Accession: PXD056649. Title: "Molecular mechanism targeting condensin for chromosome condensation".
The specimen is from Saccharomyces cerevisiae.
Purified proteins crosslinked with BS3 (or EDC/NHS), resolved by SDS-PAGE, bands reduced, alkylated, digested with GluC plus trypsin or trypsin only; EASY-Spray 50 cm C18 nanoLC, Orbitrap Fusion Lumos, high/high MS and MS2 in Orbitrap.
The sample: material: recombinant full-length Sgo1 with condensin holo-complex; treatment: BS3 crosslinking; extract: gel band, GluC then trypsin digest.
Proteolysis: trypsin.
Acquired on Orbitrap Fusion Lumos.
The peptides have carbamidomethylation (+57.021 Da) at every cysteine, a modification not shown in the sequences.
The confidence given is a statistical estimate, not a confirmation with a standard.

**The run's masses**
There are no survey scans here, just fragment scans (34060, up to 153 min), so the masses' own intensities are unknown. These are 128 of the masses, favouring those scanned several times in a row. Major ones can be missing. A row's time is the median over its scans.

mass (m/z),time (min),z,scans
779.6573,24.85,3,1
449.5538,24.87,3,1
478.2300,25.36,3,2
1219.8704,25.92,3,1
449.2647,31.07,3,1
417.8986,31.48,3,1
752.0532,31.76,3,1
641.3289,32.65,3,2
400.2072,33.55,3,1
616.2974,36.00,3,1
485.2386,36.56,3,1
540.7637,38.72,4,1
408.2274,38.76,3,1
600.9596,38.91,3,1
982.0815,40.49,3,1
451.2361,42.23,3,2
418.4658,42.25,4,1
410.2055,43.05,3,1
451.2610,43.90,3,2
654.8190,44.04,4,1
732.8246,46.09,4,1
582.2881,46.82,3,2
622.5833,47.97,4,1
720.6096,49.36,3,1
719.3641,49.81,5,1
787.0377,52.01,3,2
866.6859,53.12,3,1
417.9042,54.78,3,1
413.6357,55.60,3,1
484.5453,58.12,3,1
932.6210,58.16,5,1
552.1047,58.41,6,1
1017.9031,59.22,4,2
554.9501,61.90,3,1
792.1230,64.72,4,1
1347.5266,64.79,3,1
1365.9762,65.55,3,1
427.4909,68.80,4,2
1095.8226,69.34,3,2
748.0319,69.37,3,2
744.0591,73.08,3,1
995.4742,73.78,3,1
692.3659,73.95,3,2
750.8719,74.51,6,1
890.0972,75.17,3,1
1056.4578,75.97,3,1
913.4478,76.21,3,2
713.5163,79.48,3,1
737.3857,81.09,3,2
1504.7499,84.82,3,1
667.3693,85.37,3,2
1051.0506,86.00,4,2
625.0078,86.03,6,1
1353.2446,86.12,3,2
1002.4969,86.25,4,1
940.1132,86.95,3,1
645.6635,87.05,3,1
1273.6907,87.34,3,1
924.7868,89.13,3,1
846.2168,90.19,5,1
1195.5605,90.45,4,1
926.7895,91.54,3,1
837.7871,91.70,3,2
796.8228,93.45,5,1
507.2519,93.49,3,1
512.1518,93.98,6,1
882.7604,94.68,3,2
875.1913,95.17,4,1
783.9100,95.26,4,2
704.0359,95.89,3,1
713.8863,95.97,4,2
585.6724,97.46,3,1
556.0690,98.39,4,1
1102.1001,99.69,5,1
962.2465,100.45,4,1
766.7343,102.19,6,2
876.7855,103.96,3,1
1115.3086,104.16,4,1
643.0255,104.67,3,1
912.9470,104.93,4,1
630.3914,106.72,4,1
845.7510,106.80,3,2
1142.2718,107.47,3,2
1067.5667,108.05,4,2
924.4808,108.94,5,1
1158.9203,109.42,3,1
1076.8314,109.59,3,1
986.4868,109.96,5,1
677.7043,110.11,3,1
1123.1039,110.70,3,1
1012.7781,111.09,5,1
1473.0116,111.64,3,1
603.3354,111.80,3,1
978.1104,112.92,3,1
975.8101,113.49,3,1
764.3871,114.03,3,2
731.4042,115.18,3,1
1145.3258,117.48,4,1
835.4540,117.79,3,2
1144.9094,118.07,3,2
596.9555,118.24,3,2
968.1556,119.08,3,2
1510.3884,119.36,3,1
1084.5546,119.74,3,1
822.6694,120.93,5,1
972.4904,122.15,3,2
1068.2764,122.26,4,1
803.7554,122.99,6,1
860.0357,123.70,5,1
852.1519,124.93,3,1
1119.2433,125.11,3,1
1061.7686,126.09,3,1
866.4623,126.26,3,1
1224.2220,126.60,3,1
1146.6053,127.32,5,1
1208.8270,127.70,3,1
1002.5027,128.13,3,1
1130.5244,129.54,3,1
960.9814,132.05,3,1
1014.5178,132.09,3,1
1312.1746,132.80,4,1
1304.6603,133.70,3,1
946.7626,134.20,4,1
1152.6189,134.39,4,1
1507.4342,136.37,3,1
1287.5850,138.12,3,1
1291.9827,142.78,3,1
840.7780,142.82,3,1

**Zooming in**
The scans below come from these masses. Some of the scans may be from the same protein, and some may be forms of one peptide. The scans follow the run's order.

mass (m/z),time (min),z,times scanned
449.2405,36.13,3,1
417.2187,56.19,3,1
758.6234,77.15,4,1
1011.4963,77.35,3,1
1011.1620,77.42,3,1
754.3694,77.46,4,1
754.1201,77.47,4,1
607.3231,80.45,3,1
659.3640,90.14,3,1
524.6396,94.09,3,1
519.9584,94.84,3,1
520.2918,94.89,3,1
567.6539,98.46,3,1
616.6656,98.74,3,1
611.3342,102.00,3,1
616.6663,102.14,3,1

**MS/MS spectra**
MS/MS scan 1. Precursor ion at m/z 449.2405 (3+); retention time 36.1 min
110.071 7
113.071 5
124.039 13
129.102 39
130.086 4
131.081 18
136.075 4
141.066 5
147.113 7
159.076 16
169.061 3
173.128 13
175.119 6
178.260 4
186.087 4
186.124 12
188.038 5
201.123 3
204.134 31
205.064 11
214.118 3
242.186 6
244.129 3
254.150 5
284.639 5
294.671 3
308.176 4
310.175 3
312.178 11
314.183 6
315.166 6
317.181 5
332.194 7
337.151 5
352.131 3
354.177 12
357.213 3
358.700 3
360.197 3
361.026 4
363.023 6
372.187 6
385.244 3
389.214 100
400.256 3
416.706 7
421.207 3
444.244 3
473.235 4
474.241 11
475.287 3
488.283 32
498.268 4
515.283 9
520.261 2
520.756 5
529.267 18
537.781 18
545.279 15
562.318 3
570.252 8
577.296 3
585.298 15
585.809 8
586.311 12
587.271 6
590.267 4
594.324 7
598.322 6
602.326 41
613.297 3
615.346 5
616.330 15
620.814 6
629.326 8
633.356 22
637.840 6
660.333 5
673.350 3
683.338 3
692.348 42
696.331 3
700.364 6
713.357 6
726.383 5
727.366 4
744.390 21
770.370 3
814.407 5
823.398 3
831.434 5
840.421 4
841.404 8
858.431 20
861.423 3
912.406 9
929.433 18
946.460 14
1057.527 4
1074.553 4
Candidate peptides:
1. ASIKDTQNVGQGK | 99%
Peak labels:
  147.113 y1+ +K
  204.134 y2+ +G
  332.194 y3+ +Q
  389.214 y4+ +G
  488.283 y5+ +V
  602.326 y6+ +N
  831.434 y8+ +TQ
  946.460 y9+ +D
  1074.553 y10+ +K
  537.781 y10++
  594.324 y11++ +I
  637.840 y12++ +S
  159.076 b2+ +AS
  400.256 b4+ +IK
  515.283 b5+ +D
  616.330 b6+ +T
  744.390 b7+ +Q
  858.431 b8+ +N
  129.102 y1-H2O+
  130.086 y1-NH3+
  186.124 y2-H2O+
  314.183 y3-H2O+
  315.166 y3-NH3+
  372.187 y4-NH3+
  585.298 y6-NH3+
  713.357 y7-NH3+
  814.407 y8-NH3+
  929.433 y9-NH3+
  1057.527 y10-NH3+
  529.267 y10-NH3++
  585.809 y11-NH3++
  629.326 y12-NH3++
  141.066 b2-H2O+
  254.150 b3-H2O+
  598.322 b6-H2O+
  726.383 b7-H2O+
  727.366 b7-NH3+
  840.421 b8-H2O+
  841.404 b8-NH3+
  421.207 b8-NH3++
  131.081 a2+
  173.128 internal SI-CO
  186.087 internal GQ
  201.123 internal SI
  214.118 internal NV
  242.186 internal IK
  244.129 internal KD
  357.213 internal IKD
  444.244 internal SIKD
  473.235 internal KDTQ

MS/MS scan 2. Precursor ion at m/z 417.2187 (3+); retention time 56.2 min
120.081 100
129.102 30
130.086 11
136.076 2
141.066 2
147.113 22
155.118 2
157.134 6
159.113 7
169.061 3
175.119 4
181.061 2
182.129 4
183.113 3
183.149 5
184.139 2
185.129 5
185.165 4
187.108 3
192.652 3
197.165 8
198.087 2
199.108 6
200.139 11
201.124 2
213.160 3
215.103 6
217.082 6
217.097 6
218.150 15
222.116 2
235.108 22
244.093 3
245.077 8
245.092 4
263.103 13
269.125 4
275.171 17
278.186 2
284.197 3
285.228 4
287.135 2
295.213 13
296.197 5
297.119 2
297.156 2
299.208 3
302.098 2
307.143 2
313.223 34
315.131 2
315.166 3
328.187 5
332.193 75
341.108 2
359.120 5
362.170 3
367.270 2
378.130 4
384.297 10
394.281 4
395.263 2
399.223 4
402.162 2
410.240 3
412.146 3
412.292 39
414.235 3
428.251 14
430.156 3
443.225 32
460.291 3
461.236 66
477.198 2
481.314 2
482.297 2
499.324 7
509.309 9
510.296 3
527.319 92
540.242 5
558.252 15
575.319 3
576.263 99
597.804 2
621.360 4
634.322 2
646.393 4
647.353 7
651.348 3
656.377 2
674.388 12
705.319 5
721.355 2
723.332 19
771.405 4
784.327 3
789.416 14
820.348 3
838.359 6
Candidate peptides:
1. KALVDFDEGGAK | 99%
Peak labels:
  147.113 y1+ +K
  218.150 y2+ +A
  275.171 y3+ +G
  332.193 y4+ +G
  461.236 y5+ +E
  576.263 y6+ +D
  723.332 y7+ +F
  362.170 y7++
  838.359 y8+ +D
  200.139 b2+ +KA
  313.223 b3+ +L
  412.292 b4+ +V
  527.319 b5+ +D
  674.388 b6+ +F
  789.416 b7+ +D
  129.102 y1-H2O+
  130.086 y1-NH3+
  201.124 y2-NH3+
  315.166 y4-NH3+
  443.225 y5-H2O+
  222.116 y5-H2O++
  558.252 y6-H2O+
  705.319 y7-H2O+
  820.348 y8-H2O+
  182.129 b2-H2O+
  183.113 b2-NH3+
  295.213 b3-H2O+
  296.197 b3-NH3+
  394.281 b4-H2O+
  395.263 b4-NH3+
  509.309 b5-H2O+
  510.296 b5-NH3+
  656.377 b6-H2O+
  771.405 b7-H2O+
  285.228 a3+
  384.297 a4+
  499.324 a5+
  646.393 a6+
  157.134 internal AL-CO
  185.129 internal AL
  185.165 internal LV-CO
  187.108 internal VD-CO
  213.160 internal LV
  215.103 internal VD
  217.082 internal DE-CO
  235.108 internal DF-CO
  244.093 internal EGG
  245.077 internal DE
  263.103 internal DF
  284.197 internal ALV
  302.098 internal DEG
  315.131 internal EGGA
  328.187 internal LVD
  359.120 internal DEGG
  378.130 internal DFD
  399.223 internal ALVD
  477.198 internal VDFD
  120.081 imm F

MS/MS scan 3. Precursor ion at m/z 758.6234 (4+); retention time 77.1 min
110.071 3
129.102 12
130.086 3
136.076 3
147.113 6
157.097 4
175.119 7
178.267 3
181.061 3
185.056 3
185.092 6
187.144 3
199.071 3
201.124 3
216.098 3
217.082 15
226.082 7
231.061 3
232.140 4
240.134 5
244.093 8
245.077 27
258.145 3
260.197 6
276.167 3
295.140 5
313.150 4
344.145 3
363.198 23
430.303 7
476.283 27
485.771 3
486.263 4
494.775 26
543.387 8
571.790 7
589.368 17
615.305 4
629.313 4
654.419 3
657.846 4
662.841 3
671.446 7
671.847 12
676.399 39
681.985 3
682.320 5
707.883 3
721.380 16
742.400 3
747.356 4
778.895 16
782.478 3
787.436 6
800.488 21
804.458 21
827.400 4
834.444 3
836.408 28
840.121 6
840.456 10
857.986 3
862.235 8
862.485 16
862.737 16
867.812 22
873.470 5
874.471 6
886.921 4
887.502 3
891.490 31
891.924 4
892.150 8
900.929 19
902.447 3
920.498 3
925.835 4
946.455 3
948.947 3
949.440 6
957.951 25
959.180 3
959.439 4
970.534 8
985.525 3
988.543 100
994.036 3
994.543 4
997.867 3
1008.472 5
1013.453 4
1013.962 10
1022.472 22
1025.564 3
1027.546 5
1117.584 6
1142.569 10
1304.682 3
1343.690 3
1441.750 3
Candidate peptides:
1. KEEELIERDSLVDDENEPSQSLISTR | 99%
Peak labels:
  175.119 y1+ +R
  276.167 y2+ +T
  363.198 y3+ +S
  476.283 y4+ +I
  589.368 y5+ +L
  676.399 y6+ +S
  804.458 y7+ +Q
  891.490 y8+ +S
  988.543 y9+ +P
  494.775 y9++
  1117.584 y10+ +E
  258.145 b2+ +KE
  629.313 b5+ +EEL
  742.400 b6+ +I
  1027.546 b8+ +ER
  1142.569 b9+ +D
  571.790 b9++
  615.305 b10++ +S
  671.847 b11++ +L
  1441.750 b12+ +V
  721.380 b12++
  778.895 b13++ +D
  836.408 b14++ +D
  900.929 b15++ +E
  957.951 b16++ +N
  1022.472 b17++ +E
  681.985 b17+++
  787.436 y7-NH3+
  874.471 y8-NH3+
  970.534 y9-H2O+
  485.771 y9-H2O++
  486.263 y9-NH3++
  240.134 b2-H2O+
  185.092 b3-H2O++
  662.841 b11-H2O++
  827.400 b14-H2O++
  891.924 b15-H2O++
  948.947 b16-H2O++
  949.440 b16-NH3++
  1013.962 b17-NH3++
  201.124 internal SL
  216.098 internal SQ
  217.082 internal DE-CO
  226.082 internal EN-H2O
  231.061 internal DD
  244.093 internal EN
  245.077 internal DE
  295.140 internal PSQ-H2O
  313.150 internal PSQ
  682.320 b17+++ isotope

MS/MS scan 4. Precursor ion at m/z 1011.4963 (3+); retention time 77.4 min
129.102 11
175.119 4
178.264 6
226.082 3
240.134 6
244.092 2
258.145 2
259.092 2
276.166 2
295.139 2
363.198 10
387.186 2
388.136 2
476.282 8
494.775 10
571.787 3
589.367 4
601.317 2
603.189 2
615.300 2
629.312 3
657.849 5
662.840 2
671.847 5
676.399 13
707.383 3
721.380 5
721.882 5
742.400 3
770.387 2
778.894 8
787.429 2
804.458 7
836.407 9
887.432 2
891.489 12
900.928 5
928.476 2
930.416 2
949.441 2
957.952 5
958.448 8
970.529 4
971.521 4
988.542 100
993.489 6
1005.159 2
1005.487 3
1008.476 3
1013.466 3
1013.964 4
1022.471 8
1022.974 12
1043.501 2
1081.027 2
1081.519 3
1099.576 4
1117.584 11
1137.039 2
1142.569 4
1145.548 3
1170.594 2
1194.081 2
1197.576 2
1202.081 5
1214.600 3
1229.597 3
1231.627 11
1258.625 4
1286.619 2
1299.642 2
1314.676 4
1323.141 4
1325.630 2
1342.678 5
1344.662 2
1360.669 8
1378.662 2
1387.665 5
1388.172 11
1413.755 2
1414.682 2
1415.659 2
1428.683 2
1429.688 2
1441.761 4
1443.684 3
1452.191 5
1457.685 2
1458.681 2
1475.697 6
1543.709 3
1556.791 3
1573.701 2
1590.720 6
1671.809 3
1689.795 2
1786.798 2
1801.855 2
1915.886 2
Candidate peptides:
1. KEEELIERDSLVDDENEPSQSLISTR selected as M+1 | 99%
Peak labels:
  175.119 y1+ +R
  276.166 y2+ +T
  363.198 y3+ +S
  476.282 y4+ +I
  589.367 y5+ +L
  676.399 y6+ +S
  804.458 y7+ +Q
  891.489 y8+ +S
  988.542 y9+ +P
  494.775 y9++
  1117.584 y10+ +E
  1231.627 y11+ +N
  1360.669 y12+ +E
  1475.697 y13+ +D
  1590.720 y14+ +D
  1689.795 y15+ +V
  1081.027 y19++
  1145.548 y20++ +E
  1202.081 y21++ +I
  1258.625 y22++ +L
  1323.141 y23++ +E
  1387.665 y24++ +E
  1452.191 y25++ +E
  258.145 b2+ +KE
  387.186 b3+ +E
  629.312 b5+ +EL
  742.400 b6+ +I
  1142.569 b9+ +ERD
  571.787 b9++
  1229.597 b10+ +S
  615.300 b10++
  1342.678 b11+ +L
  671.847 b11++
  1441.761 b12+ +V
  721.380 b12++
  1556.791 b13+ +D
  778.894 b13++
  1671.809 b14+ +D
  836.407 b14++
  900.928 b15++ +E
  957.952 b16++ +N
  1022.471 b17++ +E
  1378.662 b24++
  787.429 y7-NH3+
  970.529 y9-H2O+
  971.521 y9-NH3+
  1099.576 y10-H2O+
  1214.600 y11-NH3+
  1457.685 y13-H2O+
  1458.681 y13-NH3+
  1573.701 y14-NH3+
  1137.039 y20-NH3++
  1443.684 y25-NH3++
  240.134 b2-H2O+
  662.840 b11-H2O++
  770.387 b13-NH3++
  949.441 b16-NH3++
  1013.466 b17-H2O++
  1013.964 b17-NH3++
  601.317 a5+
  1413.755 a12+
  1005.159 prec-H2O+++
  1005.487 prec-NH3+++
  226.082 internal EN-H2O
  244.092 internal EN
  259.092 internal EE
  388.136 internal EEE
  721.882 b12++ isotope
  958.448 b16++ isotope
  1022.974 b17++ isotope
  1081.519 y19++ isotope
  1388.172 y24++ isotope

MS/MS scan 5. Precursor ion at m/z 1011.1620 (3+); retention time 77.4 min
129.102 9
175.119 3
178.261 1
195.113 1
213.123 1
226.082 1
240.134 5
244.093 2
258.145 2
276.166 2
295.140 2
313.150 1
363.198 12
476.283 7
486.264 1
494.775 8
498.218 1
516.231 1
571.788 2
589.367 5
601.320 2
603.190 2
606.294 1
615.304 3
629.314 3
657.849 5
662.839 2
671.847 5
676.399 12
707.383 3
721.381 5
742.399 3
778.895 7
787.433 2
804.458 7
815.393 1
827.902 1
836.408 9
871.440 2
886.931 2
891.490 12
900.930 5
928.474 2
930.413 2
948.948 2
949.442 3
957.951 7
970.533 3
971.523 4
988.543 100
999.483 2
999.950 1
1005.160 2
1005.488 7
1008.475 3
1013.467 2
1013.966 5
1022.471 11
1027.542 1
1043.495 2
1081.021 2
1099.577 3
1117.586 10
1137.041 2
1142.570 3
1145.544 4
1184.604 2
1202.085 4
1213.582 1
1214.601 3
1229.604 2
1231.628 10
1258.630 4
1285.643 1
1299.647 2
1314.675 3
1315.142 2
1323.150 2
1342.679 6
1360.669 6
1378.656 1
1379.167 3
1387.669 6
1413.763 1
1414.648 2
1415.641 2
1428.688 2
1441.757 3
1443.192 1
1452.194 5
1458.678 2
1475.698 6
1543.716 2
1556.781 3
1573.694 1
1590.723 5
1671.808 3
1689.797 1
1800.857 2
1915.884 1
The same neutral mass as scan 3, at another charge and at about the same time. The peaks in common include that scan's y4+, y5+, y6+, y7+, y8+, y9+, y9++ and y10+.
Candidate peptides:
1. KEEELIERDSLVDDENEPSQSLISTR | 99%
Peak labels:
  175.119 y1+ +R
  276.166 y2+ +T
  363.198 y3+ +S
  476.283 y4+ +I
  589.367 y5+ +L
  676.399 y6+ +S
  804.458 y7+ +Q
  891.490 y8+ +S
  988.543 y9+ +P
  494.775 y9++
  1117.586 y10+ +E
  1231.628 y11+ +N
  1360.669 y12+ +E
  1475.698 y13+ +D
  1590.723 y14+ +D
  1689.797 y15+ +V
  1081.021 y19++
  1145.544 y20++ +E
  1202.085 y21++ +I
  1258.630 y22++ +L
  1323.150 y23++ +E
  1387.669 y24++ +E
  1452.194 y25++ +E
  258.145 b2+ +KE
  516.231 b4+ +EE
  629.314 b5+ +L
  742.399 b6+ +I
  871.440 b7+ +E
  1027.542 b8+ +R
  1142.570 b9+ +D
  571.788 b9++
  1229.604 b10+ +S
  615.304 b10++
  1342.679 b11+ +L
  671.847 b11++
  1441.757 b12+ +V
  721.381 b12++
  1556.781 b13+ +D
  778.895 b13++
  1671.808 b14+ +D
  836.408 b14++
  1800.857 b15+ +E
  900.930 b15++
  957.951 b16++ +N
  1022.471 b17++ +E
  1378.656 b24++
  787.433 y7-NH3+
  970.533 y9-H2O+
  971.523 y9-NH3+
  486.264 y9-NH3++
  1099.577 y10-H2O+
  1214.601 y11-NH3+
  1458.678 y13-NH3+
  1573.694 y14-NH3+
  1137.041 y20-NH3++
  1379.167 y24-NH3++
  1443.192 y25-H2O++
  240.134 b2-H2O+
  498.218 b4-H2O+
  606.294 b10-H2O++
  662.839 b11-H2O++
  948.948 b16-H2O++
  949.442 b16-NH3++
  1013.467 b17-H2O++
  1013.966 b17-NH3++
  601.320 a5+
  1413.763 a12+
  1005.160 prec-H2O+++
  1005.488 prec-NH3+++
  226.082 internal EN-H2O
  244.093 internal EN
  295.140 internal PSQ-H2O
  313.150 internal PSQ

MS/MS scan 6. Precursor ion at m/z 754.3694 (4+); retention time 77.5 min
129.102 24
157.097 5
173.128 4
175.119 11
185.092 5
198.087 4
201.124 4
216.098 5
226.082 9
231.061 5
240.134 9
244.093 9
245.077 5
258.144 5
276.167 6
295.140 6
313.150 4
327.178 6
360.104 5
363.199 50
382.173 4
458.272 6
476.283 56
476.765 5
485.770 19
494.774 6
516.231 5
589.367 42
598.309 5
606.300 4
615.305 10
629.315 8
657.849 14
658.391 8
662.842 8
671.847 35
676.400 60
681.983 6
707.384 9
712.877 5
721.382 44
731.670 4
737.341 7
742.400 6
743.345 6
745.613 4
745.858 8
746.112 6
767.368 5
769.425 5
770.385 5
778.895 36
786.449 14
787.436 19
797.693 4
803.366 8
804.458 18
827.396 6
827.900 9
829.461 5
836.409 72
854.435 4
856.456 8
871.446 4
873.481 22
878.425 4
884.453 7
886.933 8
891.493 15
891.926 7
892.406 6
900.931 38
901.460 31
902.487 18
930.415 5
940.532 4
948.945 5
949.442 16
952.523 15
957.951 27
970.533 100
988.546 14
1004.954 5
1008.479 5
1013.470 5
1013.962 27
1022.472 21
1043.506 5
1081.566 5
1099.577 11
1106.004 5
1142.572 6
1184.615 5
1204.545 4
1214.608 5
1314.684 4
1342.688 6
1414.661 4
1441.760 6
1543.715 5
Compared with scan 5, this peptide measures about 17.02 Da lighter. The peaks in common include scan 5's y3+, y4+, y5+, y6+, y7+, y8+, y9+ and y9++. Moved by the same mass, divided by the ion's charge: that scan's b16++ to 949.442, b17++ to 1013.962, y11+ to 1214.608.
Candidate peptides:
1. KEEELIERDSLVDDEN[Ammonia-loss]EPSQSLISTR | 75%
Peak labels:
  175.119 y1+ +R
  276.167 y2+ +T
  363.199 y3+ +S
  476.283 y4+ +I
  589.367 y5+ +L
  676.400 y6+ +S
  804.458 y7+ +Q
  891.493 y8+ +S
  988.546 y9+ +P
  494.774 y9++
  1214.608 y11+ +N[Ammonia-loss]E
  258.144 b2+ +KE
  516.231 b4+ +EE
  629.315 b5+ +L
  742.400 b6+ +I
  871.446 b7+ +E
  1142.572 b9+ +RD
  615.305 b10++ +S
  1342.688 b11+ +L
  671.847 b11++
  1441.760 b12+ +V
  721.382 b12++
  778.895 b13++ +D
  836.409 b14++ +D
  900.931 b15++ +E
  949.442 b16++ +N[Ammonia-loss]
  1013.962 b17++ +E
  1106.004 b19++ +PS
  458.272 y4-H2O+
  658.391 y6-H2O+
  786.449 y7-H2O+
  787.436 y7-NH3+
  873.481 y8-H2O+
  970.533 y9-H2O+
  485.770 y9-H2O++
  1099.577 y10-H2O+
  240.134 b2-H2O+
  185.092 b3-H2O++
  606.300 b10-H2O++
  662.842 b11-H2O++
  770.385 b13-NH3++
  827.396 b14-H2O++
  827.900 b14-NH3++
  891.926 b15-H2O++
  1004.954 b17-H2O++
  1204.545 b21-H2O++
  1314.684 a11+
  173.128 internal SL-CO
  198.087 internal SQ-H2O
  201.124 internal SL
  216.098 internal SQ
  231.061 internal DD
  245.077 internal DE
  295.140 internal PSQ-H2O
  313.150 internal PSQ
  360.104 internal DDE

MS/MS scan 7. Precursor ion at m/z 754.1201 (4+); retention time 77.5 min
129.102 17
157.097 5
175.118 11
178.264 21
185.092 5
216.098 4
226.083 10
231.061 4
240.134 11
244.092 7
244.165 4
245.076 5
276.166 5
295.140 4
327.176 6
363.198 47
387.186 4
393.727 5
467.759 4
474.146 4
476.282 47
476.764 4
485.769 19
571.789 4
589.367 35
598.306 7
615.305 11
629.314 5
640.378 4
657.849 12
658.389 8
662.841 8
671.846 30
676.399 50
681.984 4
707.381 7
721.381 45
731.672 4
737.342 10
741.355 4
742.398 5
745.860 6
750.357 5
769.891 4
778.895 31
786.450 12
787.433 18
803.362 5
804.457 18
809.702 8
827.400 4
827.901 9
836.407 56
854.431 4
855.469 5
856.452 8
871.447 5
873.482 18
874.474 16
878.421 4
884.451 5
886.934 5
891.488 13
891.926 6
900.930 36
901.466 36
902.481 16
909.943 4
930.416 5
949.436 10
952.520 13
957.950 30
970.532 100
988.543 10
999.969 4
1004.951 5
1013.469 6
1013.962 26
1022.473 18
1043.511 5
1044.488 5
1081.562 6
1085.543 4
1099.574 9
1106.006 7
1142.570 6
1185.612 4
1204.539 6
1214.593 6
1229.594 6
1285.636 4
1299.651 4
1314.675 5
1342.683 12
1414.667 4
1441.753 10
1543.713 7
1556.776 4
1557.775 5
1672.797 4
Candidate peptides: none found

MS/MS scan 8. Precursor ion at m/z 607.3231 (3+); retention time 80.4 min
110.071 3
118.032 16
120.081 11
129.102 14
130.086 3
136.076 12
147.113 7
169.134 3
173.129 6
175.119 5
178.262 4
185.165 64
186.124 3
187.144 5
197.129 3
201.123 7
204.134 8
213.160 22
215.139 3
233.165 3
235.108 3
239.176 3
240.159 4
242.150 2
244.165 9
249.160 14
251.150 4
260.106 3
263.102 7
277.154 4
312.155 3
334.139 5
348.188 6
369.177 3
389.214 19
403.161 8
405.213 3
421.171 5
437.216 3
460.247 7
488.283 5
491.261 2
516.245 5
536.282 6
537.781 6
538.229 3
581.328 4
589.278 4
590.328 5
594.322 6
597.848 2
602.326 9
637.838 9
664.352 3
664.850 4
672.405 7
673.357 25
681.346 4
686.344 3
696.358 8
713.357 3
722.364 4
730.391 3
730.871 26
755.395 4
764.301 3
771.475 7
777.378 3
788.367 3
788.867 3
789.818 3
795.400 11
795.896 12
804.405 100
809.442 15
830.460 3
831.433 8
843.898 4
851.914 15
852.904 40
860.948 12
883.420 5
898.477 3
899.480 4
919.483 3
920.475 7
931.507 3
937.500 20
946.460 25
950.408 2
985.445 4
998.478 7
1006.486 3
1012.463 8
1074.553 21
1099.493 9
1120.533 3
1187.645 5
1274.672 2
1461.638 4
Relative to scan 1, the neutral mass is about 474.25 Da heavier. Shared peaks include that scan's y5+, y6+, y8+, y9+, y10+, y10++, y11++ and y12++.
Candidate peptides:
1. VIFDASIKDTQNVGQGK | 99%
Peak labels:
  147.113 y1+ +K
  204.134 y2+ +G
  389.214 y4+ +GQ
  488.283 y5+ +V
  602.326 y6+ +N
  730.391 y7+ +Q
  831.433 y8+ +T
  946.460 y9+ +D
  1074.553 y10+ +K
  537.781 y10++
  1187.645 y11+ +I
  594.322 y11++
  1274.672 y12+ +S
  637.838 y12++
  673.357 y13++ +A
  730.871 y14++ +D
  804.405 y15++ +F
  860.948 y16++ +I
  213.160 b2+ +VI
  129.102 y1-H2O+
  130.086 y1-NH3+
  186.124 y2-H2O+
  713.357 y7-NH3+
  664.352 y13-H2O++
  664.850 y13-NH3++
  722.364 y14-NH3++
  795.400 y15-H2O++
  795.896 y15-NH3++
  185.165 a2+
  173.129 internal SI-CO
  201.123 internal SI
  235.108 internal FD-CO
  263.102 internal FD
  334.139 internal FDA
  421.171 internal FDAS
  120.081 imm F

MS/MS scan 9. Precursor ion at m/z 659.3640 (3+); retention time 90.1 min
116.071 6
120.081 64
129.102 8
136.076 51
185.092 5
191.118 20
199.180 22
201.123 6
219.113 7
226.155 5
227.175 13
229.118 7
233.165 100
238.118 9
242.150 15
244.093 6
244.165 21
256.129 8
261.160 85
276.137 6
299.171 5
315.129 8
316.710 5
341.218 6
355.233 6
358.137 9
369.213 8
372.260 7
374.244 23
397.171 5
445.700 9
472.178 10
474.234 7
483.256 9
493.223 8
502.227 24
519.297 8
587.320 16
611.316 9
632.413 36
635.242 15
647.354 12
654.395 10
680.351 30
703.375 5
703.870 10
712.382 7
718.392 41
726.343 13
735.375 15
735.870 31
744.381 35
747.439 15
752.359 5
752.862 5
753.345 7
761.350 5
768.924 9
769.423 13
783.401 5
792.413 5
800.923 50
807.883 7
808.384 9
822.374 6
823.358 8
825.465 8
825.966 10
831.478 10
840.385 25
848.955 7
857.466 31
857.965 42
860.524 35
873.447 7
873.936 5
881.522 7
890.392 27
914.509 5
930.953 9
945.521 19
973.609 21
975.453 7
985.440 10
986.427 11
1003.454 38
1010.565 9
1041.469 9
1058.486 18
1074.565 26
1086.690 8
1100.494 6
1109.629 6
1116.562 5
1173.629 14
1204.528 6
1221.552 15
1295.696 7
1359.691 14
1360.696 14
Candidate peptides:
1. M[Oxidation]KELDQELIIDPLFKK | 90%
Peak labels:
  632.413 y5+
  316.710 y5++
  747.439 y6+ +D
  860.524 y7+ +I
  973.609 y8+ +I
  1086.690 y9+ +L
  276.137 b2+ +M[Oxidation]K
  761.350 b6+
  890.392 b7+ +E
  445.700 b7++
  1116.562 b9+ +LI
  129.102 y1-H2O+
  120.081 imm F
Probable second peptide in the scan: FLILQGEVENIAQM[Oxidation]KPK [z=3] - y2+ 244.165, b2+ 261.160, y3+ 372.260, b3+ 374.244, y4+ 519.297, y5+ 647.354, y6+ 718.392, y7+ 831.478, y8+ 945.521, y9+ 1074.565, y10+ 1173.629, y12+ 1359.691

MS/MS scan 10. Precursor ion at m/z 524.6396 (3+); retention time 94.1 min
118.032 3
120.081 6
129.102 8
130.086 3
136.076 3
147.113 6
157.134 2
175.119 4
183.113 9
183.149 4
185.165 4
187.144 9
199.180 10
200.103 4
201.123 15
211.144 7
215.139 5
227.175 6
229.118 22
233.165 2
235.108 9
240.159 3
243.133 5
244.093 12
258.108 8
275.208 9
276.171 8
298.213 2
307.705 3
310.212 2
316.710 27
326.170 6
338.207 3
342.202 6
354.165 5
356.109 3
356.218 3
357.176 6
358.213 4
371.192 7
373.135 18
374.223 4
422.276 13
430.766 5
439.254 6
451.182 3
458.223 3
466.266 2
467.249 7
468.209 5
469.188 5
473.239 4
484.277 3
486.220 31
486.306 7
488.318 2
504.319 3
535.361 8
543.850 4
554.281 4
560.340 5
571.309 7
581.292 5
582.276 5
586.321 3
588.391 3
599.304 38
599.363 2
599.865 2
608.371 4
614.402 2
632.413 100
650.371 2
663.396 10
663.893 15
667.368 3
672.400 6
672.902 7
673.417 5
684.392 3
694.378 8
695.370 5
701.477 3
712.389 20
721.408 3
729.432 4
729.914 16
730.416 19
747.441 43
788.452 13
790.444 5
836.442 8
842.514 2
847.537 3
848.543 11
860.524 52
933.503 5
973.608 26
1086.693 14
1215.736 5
Relative to scan 9, this peptide measures about 404.17 Da lighter. Shared peaks include scan 9's y5+, y5++, y6+, y7+, y8+ and y9+. Moved by the same mass: scan 9's b6+ to 357.176 (b3+ here), b7+ to 486.220 (b4+ here), b9+ to 712.389 (b6+ here).
Candidate peptides:
1. LDQELIIDPLFKK | 99%
Peak labels:
  147.113 y1+ +K
  275.208 y2+ +K
  422.276 y3+ +F
  535.361 y4+ +L
  632.413 y5+ +P
  316.710 y5++
  747.441 y6+ +D
  374.223 y6++
  860.524 y7+ +I
  430.766 y7++
  973.608 y8+ +I
  1086.693 y9+ +L
  543.850 y9++
  1215.736 y10+ +E
  608.371 y10++
  672.400 y11++ +Q
  729.914 y12++ +D
  229.118 b2+ +LD
  357.176 b3+ +Q
  486.220 b4+ +E
  599.304 b5+ +L
  712.389 b6+ +I
  129.102 y1-H2O+
  130.086 y1-NH3+
  729.432 y6-H2O+
  730.416 y6-NH3+
  842.514 y7-H2O+
  599.363 y10-H2O++
  663.396 y11-H2O++
  663.893 y11-NH3++
  721.408 y12-NH3++
  468.209 b4-H2O+
  469.188 b4-NH3+
  581.292 b5-H2O+
  582.276 b5-NH3+
  694.378 b6-H2O+
  201.123 a2+
  458.223 a4+
  571.309 a5+
  684.392 a6+
  183.149 internal PL-CO
  199.180 internal LI-CO
  211.144 internal PL
  215.139 internal EL-CO
  227.175 internal LI
  243.133 internal EL
  244.093 internal DQ
  258.108 internal QE
  276.171 internal FK
  326.170 internal IDP
  338.207 internal ELI-H2O
  342.202 internal IID
  356.218 internal ELI
  358.213 internal PLF
  371.192 internal QEL
  373.135 internal DQE
  439.254 internal IIDP
  473.239 internal DPLF
  484.277 internal QELI
  486.306 internal PLFK
  120.081 imm F
  599.865 y10-H2O++ isotope
  672.902 y11++ isotope

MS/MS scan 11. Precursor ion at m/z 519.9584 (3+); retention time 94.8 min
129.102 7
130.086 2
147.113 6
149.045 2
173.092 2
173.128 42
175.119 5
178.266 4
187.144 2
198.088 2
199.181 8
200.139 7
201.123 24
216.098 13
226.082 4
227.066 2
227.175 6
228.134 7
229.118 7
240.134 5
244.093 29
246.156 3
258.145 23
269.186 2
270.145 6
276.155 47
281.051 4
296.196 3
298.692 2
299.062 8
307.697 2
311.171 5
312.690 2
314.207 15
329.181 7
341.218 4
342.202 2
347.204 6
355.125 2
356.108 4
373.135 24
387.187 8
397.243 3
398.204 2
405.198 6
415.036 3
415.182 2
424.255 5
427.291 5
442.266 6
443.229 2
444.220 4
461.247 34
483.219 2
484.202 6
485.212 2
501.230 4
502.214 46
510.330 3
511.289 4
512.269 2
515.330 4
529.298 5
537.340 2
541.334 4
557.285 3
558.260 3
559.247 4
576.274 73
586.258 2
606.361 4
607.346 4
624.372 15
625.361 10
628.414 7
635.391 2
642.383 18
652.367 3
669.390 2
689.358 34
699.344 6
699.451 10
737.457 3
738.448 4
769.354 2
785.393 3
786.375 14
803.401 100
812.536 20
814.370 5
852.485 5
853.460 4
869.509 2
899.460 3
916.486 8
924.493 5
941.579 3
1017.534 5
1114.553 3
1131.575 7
Candidate peptides:
1. SLLLNTLNIDNTAR | 99%
Peak labels:
  175.119 y1+ +R
  246.156 y2+ +A
  347.204 y3+ +T
  461.247 y4+ +N
  576.274 y5+ +D
  689.358 y6+ +I
  803.401 y7+ +N
  916.486 y8+ +L
  1017.534 y9+ +T
  1131.575 y10+ +N
  201.123 b2+ +SL
  314.207 b3+ +L
  427.291 b4+ +L
  541.334 b5+ +N
  642.383 b6+ +T
  869.509 b8+ +LN
  444.220 y4-NH3+
  558.260 y5-H2O+
  559.247 y5-NH3+
  785.393 y7-H2O+
  786.375 y7-NH3+
  899.460 y8-NH3+
  1114.553 y10-NH3+
  557.285 y10-H2O++
  296.196 b3-H2O+
  624.372 b6-H2O+
  625.361 b6-NH3+
  737.457 b7-H2O+
  852.485 b8-NH3+
  173.128 a2+
  173.092 internal TA
  198.088 internal NT-H2O
  199.181 internal LL-CO
  200.139 internal LN-CO
  216.098 internal NT
  227.175 internal LL
  228.134 internal LN
  229.118 internal ID
  311.171 internal LNT-H2O
  329.181 internal LNT
  341.218 internal LLN
  442.266 internal LLNT

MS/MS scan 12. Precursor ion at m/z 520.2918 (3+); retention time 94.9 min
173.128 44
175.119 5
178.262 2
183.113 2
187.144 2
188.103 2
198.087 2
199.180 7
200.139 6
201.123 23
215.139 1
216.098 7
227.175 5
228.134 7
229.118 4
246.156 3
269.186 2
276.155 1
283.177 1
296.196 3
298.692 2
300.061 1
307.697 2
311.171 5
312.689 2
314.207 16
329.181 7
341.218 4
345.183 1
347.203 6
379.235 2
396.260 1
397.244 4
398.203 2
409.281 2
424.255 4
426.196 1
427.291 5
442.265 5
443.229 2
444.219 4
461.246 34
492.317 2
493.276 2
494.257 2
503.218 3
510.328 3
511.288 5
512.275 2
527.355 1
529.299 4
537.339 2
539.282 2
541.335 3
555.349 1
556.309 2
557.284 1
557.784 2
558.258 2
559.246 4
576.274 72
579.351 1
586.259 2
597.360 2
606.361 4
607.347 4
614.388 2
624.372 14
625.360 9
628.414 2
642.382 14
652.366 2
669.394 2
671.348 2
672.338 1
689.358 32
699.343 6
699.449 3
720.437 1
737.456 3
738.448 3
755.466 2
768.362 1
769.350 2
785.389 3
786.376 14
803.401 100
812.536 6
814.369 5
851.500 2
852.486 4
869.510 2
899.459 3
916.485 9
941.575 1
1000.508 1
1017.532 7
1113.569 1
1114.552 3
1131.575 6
Candidate peptides:
1. SLLLNTLNIDNTAR selected as M+1 | 99%
Peak labels:
  175.119 y1+ +R
  246.156 y2+ +A
  347.203 y3+ +T
  461.246 y4+ +N
  576.274 y5+ +D
  689.358 y6+ +I
  345.183 y6++
  803.401 y7+ +N
  916.485 y8+ +L
  1017.532 y9+ +T
  1131.575 y10+ +N
  201.123 b2+ +SL
  314.207 b3+ +L
  427.291 b4+ +L
  541.335 b5+ +N
  642.382 b6+ +T
  755.466 b7+ +L
  869.510 b8+ +N
  444.219 y4-NH3+
  558.258 y5-H2O+
  559.246 y5-NH3+
  671.348 y6-H2O+
  672.338 y6-NH3+
  785.389 y7-H2O+
  786.376 y7-NH3+
  899.459 y8-NH3+
  1000.508 y9-NH3+
  1113.569 y10-H2O+
  1114.552 y10-NH3+
  557.284 y10-H2O++
  557.784 y10-NH3++
  183.113 b2-H2O+
  296.196 b3-H2O+
  409.281 b4-H2O+
  624.372 b6-H2O+
  625.360 b6-NH3+
  737.456 b7-H2O+
  851.500 b8-H2O+
  852.486 b8-NH3+
  173.128 a2+
  614.388 a6+
  187.144 internal TL-CO
  188.103 internal NT-CO
  198.087 internal NT-H2O
  199.180 internal LL-CO
  200.139 internal LN-CO
  215.139 internal TL
  216.098 internal NT
  227.175 internal LL
  228.134 internal LN
  229.118 internal ID
  311.171 internal LNT-H2O
  329.181 internal LNT
  341.218 internal LLN
  442.265 internal LLNT

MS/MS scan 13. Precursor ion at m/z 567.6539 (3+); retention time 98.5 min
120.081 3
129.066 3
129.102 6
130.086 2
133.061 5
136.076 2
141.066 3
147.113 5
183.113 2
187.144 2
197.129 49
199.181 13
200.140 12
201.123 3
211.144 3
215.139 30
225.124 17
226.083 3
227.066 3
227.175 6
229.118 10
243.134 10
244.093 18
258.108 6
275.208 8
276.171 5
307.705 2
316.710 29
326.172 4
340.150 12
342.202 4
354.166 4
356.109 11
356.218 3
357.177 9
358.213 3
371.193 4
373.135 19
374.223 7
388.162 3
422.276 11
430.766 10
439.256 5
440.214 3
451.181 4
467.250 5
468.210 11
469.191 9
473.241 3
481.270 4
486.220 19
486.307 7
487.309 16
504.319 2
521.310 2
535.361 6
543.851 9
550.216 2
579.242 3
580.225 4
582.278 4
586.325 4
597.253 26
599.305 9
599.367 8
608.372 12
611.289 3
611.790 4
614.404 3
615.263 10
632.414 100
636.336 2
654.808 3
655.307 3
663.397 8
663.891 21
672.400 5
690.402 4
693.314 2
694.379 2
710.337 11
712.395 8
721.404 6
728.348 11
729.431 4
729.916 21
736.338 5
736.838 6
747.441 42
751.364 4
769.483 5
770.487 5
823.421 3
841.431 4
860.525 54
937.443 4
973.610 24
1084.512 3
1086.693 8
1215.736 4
Relative to scan 10, the neutral mass is about 129.04 Da heavier. The peaks in common include that scan's y7++, y8+, y9+, y9++, y10+, y10++, y11++ and y12++. Shifted by that mass: that scan's b3+ to 486.220 (b4+ here), b4+ to 615.263 (b5+ here), b5+ to 728.348 (b6+ here), b6+ to 841.431 (b7+ here).
Candidate peptides:
1. ELDQELIIDPLFKK | 99%
Peak labels:
  147.113 y1+ +K
  275.208 y2+ +K
  422.276 y3+ +F
  535.361 y4+ +L
  632.414 y5+ +P
  316.710 y5++
  747.441 y6+ +D
  374.223 y6++
  860.525 y7+ +I
  430.766 y7++
  973.610 y8+ +I
  487.309 y8++
  1086.693 y9+ +L
  543.851 y9++
  1215.736 y10+ +E
  608.372 y10++
  672.400 y11++ +Q
  729.916 y12++ +D
  243.134 b2+ +EL
  486.220 b4+ +DQ
  615.263 b5+ +E
  728.348 b6+ +L
  841.431 b7+ +I
  129.102 y1-H2O+
  130.086 y1-NH3+
  729.431 y6-H2O+
  599.367 y10-H2O++
  663.397 y11-H2O++
  663.891 y11-NH3++
  721.404 y12-NH3++
  225.124 b2-H2O+
  340.150 b3-H2O+
  468.210 b4-H2O+
  469.191 b4-NH3+
  597.253 b5-H2O+
  710.337 b6-H2O+
  823.421 b7-H2O+
  215.139 a2+
  199.181 internal LI-CO
  201.123 internal LD-CO
  211.144 internal PL
  227.175 internal LI
  229.118 internal LD
  244.093 internal DQ
  258.108 internal QE
  276.171 internal FK
  326.172 internal IDP
  342.202 internal IID
  356.218 internal ELI
  357.177 internal LDQ
  358.213 internal PLF
  371.193 internal QEL
  373.135 internal DQE
  439.256 internal IIDP
  473.241 internal DPLF
  486.307 internal PLFK
  120.081 imm F

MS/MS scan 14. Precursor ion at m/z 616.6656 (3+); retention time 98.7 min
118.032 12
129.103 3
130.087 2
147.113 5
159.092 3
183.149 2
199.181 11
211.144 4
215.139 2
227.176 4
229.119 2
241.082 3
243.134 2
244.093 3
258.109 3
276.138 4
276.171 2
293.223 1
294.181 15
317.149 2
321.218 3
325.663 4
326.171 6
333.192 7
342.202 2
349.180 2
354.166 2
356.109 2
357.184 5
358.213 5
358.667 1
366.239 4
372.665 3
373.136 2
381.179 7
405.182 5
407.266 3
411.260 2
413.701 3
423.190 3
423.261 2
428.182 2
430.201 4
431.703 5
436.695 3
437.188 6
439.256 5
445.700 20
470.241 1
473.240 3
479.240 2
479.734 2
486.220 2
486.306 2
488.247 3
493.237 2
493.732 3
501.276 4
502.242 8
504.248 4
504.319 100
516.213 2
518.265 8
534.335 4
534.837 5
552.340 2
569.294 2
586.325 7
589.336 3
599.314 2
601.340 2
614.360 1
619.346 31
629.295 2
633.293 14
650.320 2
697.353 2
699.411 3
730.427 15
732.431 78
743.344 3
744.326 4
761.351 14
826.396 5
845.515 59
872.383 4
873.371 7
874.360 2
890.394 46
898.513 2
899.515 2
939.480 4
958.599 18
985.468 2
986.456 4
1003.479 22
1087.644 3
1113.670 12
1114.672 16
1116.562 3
Relative to scan 9, the neutral mass is about 128.10 Da lighter. Shared peaks include scan 9's b2+, b6+, b7+, b7++ and b9+. Moved by the same mass: scan 9's y5+ to 504.319 (y4+ here), y6+ to 619.346 (y5+ here), y7+ to 732.431 (y6+ here), y8+ to 845.515 (y7+ here), y9+ to 958.599 (y8+ here).
Candidate peptides:
1. M[Oxidation]KELDQELIIDPLFK | 99%
Peak labels:
  147.113 y1+ +K
  294.181 y2+ +F
  407.266 y3+ +L
  504.319 y4+ +P
  619.346 y5+ +D
  732.431 y6+ +I
  845.515 y7+ +I
  423.261 y7++
  958.599 y8+ +L
  1087.644 y9+ +E
  276.138 b2+ +M[Oxidation]K
  405.182 b3+ +E
  518.265 b4+ +L
  633.293 b5+ +D
  317.149 b5++
  761.351 b6+ +Q
  381.179 b6++
  890.394 b7+ +E
  445.700 b7++
  1003.479 b8+ +L
  502.242 b8++
  1116.562 b9+ +I
  129.103 y1-H2O+
  130.087 y1-NH3+
  276.171 y2-H2O+
  486.306 y4-H2O+
  601.340 y5-H2O+
  569.294 b5-CH4SO+
  697.353 b6-CH4SO+
  743.344 b6-H2O+
  744.326 b6-NH3+
  372.665 b6-NH3++
  826.396 b7-CH4SO+
  872.383 b7-H2O+
  873.371 b7-NH3+
  436.695 b7-H2O++
  437.188 b7-NH3++
  939.480 b8-CH4SO+
  985.468 b8-H2O+
  986.456 b8-NH3+
  493.237 b8-H2O++
  493.732 b8-NH3++
  183.149 internal PL-CO
  199.181 internal LI-CO
  211.144 internal PL
  215.139 internal EL-CO
  227.176 internal LI
  229.119 internal LD
  243.134 internal EL
  244.093 internal DQ
  258.109 internal QE
  326.171 internal IDP
  342.202 internal IID
  358.213 internal PLF
  373.136 internal DQE
  439.256 internal IIDP
  473.240 internal DPLF
  486.220 internal ELDQ

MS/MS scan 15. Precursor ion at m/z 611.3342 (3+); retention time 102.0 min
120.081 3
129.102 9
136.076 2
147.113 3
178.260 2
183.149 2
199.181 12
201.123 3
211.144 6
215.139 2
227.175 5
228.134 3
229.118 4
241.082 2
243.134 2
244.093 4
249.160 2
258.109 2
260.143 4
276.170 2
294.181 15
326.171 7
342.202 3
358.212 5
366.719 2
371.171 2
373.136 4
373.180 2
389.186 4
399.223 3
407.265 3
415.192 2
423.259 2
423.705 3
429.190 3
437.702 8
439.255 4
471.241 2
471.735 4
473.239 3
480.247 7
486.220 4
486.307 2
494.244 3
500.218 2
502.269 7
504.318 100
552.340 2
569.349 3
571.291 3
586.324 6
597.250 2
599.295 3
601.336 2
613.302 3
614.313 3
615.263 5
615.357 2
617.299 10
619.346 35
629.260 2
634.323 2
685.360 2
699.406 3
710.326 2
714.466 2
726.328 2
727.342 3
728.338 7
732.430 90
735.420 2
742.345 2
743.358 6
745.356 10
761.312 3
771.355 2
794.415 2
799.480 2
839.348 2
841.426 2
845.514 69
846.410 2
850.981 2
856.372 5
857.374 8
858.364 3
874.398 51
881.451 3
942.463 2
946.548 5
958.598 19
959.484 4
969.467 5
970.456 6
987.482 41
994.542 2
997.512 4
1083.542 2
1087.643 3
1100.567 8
Against scan 14, this peptide measures about 15.99 Da lighter. Shared peaks include that scan's y3+, y4+, y5+, y6+, y7+, y7++, y8+ and y9+. Moved by the same mass: scan 14's b2+ to 260.143, b3+ to 389.186, b4+ to 502.269, b5+ to 617.299, b6+ to 745.356.
Candidate peptides:
1. MKELDQELIIDPLFK | 99%
Peak labels:
  147.113 y1+ +K
  294.181 y2+ +F
  407.265 y3+ +L
  504.318 y4+ +P
  619.346 y5+ +D
  732.430 y6+ +I
  366.719 y6++
  845.514 y7+ +I
  423.259 y7++
  958.598 y8+ +L
  1087.643 y9+ +E
  850.981 y14++
  260.143 b2+ +MK
  389.186 b3+ +E
  502.269 b4+ +L
  617.299 b5+ +D
  745.356 b6+ +Q
  373.180 b6++
  874.398 b7+ +E
  437.702 b7++
  987.482 b8+ +L
  494.244 b8++
  1100.567 b9+ +I
  129.102 y1-H2O+
  276.170 y2-H2O+
  486.307 y4-H2O+
  601.336 y5-H2O+
  371.171 b3-H2O+
  727.342 b6-H2O+
  857.374 b7-NH3+
  429.190 b7-NH3++
  969.467 b8-H2O+
  970.456 b8-NH3+
  1083.542 b9-NH3+
  959.484 a8+
  183.149 internal PL-CO
  199.181 internal LI-CO
  201.123 internal LD-CO
  211.144 internal PL
  215.139 internal EL-CO
  227.175 internal LI
  229.118 internal LD
  243.134 internal EL
  244.093 internal DQ
  258.109 internal QE
  326.171 internal IDP
  342.202 internal IID
  358.212 internal PLF
  373.136 internal DQE
  439.255 internal IIDP
  473.239 internal DPLF
  486.220 internal ELDQ
  120.081 imm F

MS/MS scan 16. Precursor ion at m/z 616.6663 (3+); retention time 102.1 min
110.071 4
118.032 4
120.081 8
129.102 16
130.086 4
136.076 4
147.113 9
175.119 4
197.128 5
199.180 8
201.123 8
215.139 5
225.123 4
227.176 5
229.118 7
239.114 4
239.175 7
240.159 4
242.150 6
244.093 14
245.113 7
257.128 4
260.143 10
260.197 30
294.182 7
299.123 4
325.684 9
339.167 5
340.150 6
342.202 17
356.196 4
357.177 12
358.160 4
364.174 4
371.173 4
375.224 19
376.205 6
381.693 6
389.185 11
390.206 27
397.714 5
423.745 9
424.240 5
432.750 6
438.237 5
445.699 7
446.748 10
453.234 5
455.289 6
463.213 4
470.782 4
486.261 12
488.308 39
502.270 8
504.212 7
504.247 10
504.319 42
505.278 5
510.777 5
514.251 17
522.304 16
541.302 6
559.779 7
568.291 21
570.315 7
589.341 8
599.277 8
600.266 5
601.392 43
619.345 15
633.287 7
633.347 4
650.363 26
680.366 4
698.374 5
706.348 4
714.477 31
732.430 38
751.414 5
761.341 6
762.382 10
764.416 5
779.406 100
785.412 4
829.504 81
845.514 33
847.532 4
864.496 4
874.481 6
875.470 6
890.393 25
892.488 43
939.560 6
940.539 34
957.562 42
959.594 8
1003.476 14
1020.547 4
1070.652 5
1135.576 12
Same precursor as scan 14, but 3 min later. Recurring here: scan 14's b7++, b8+, y1+, y2+, y4+, y5+, y6+ and y7+.
Candidate peptides:
1. M[Oxidation]KELDQELIIDPLFK | 99%
Peak labels:
  147.113 y1+ +K
  294.182 y2+ +F
  504.319 y4+ +PL
  619.345 y5+ +D
  732.430 y6+ +I
  845.514 y7+ +I
  633.287 b5+
  890.393 b7+ +QE
  445.699 b7++
  1003.476 b8+ +L
  129.102 y1-H2O+
  130.086 y1-NH3+
  120.081 imm F

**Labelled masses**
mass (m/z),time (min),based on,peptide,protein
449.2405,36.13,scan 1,ASIKDTQNVGQGK,BRN1
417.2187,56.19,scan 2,KALVDFDEGGAK,BRN1
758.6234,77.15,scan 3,KEEELIERDSLVDDENEPSQSLISTR,BRN1
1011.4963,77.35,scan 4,KEEELIERDSLVDDENEPSQSLISTR selected as M+1,BRN1
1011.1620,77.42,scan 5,KEEELIERDSLVDDENEPSQSLISTR,BRN1
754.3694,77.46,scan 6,KEEELIERDSLVDDEN[Ammonia-loss]EPSQSLISTR (uncertain),"BRN1, if the peptide is right"
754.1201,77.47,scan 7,not assigned,-
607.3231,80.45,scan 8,VIFDASIKDTQNVGQGK,BRN1
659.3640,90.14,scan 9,M[Oxidation]KELDQELIIDPLFKK,BRN1
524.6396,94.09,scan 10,LDQELIIDPLFKK,BRN1
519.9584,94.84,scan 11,SLLLNTLNIDNTAR,BRN1
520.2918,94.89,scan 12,SLLLNTLNIDNTAR selected as M+1,BRN1
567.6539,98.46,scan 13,ELDQELIIDPLFKK,BRN1
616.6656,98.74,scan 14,M[Oxidation]KELDQELIIDPLFK,BRN1
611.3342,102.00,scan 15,MKELDQELIIDPLFK,BRN1
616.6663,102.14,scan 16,M[Oxidation]KELDQELIIDPLFK,BRN1

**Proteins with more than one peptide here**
- Scans 1, 2, 3, 4, 5, 8, 9, 10, 11, 12, 13, 14, 15 and 16: 9 peptides of Condensin complex subunit 2 (BRN1, P38170). These scans cover residues 175-232 and 236-261 of its 754 residues. Scan 6 may belong here too.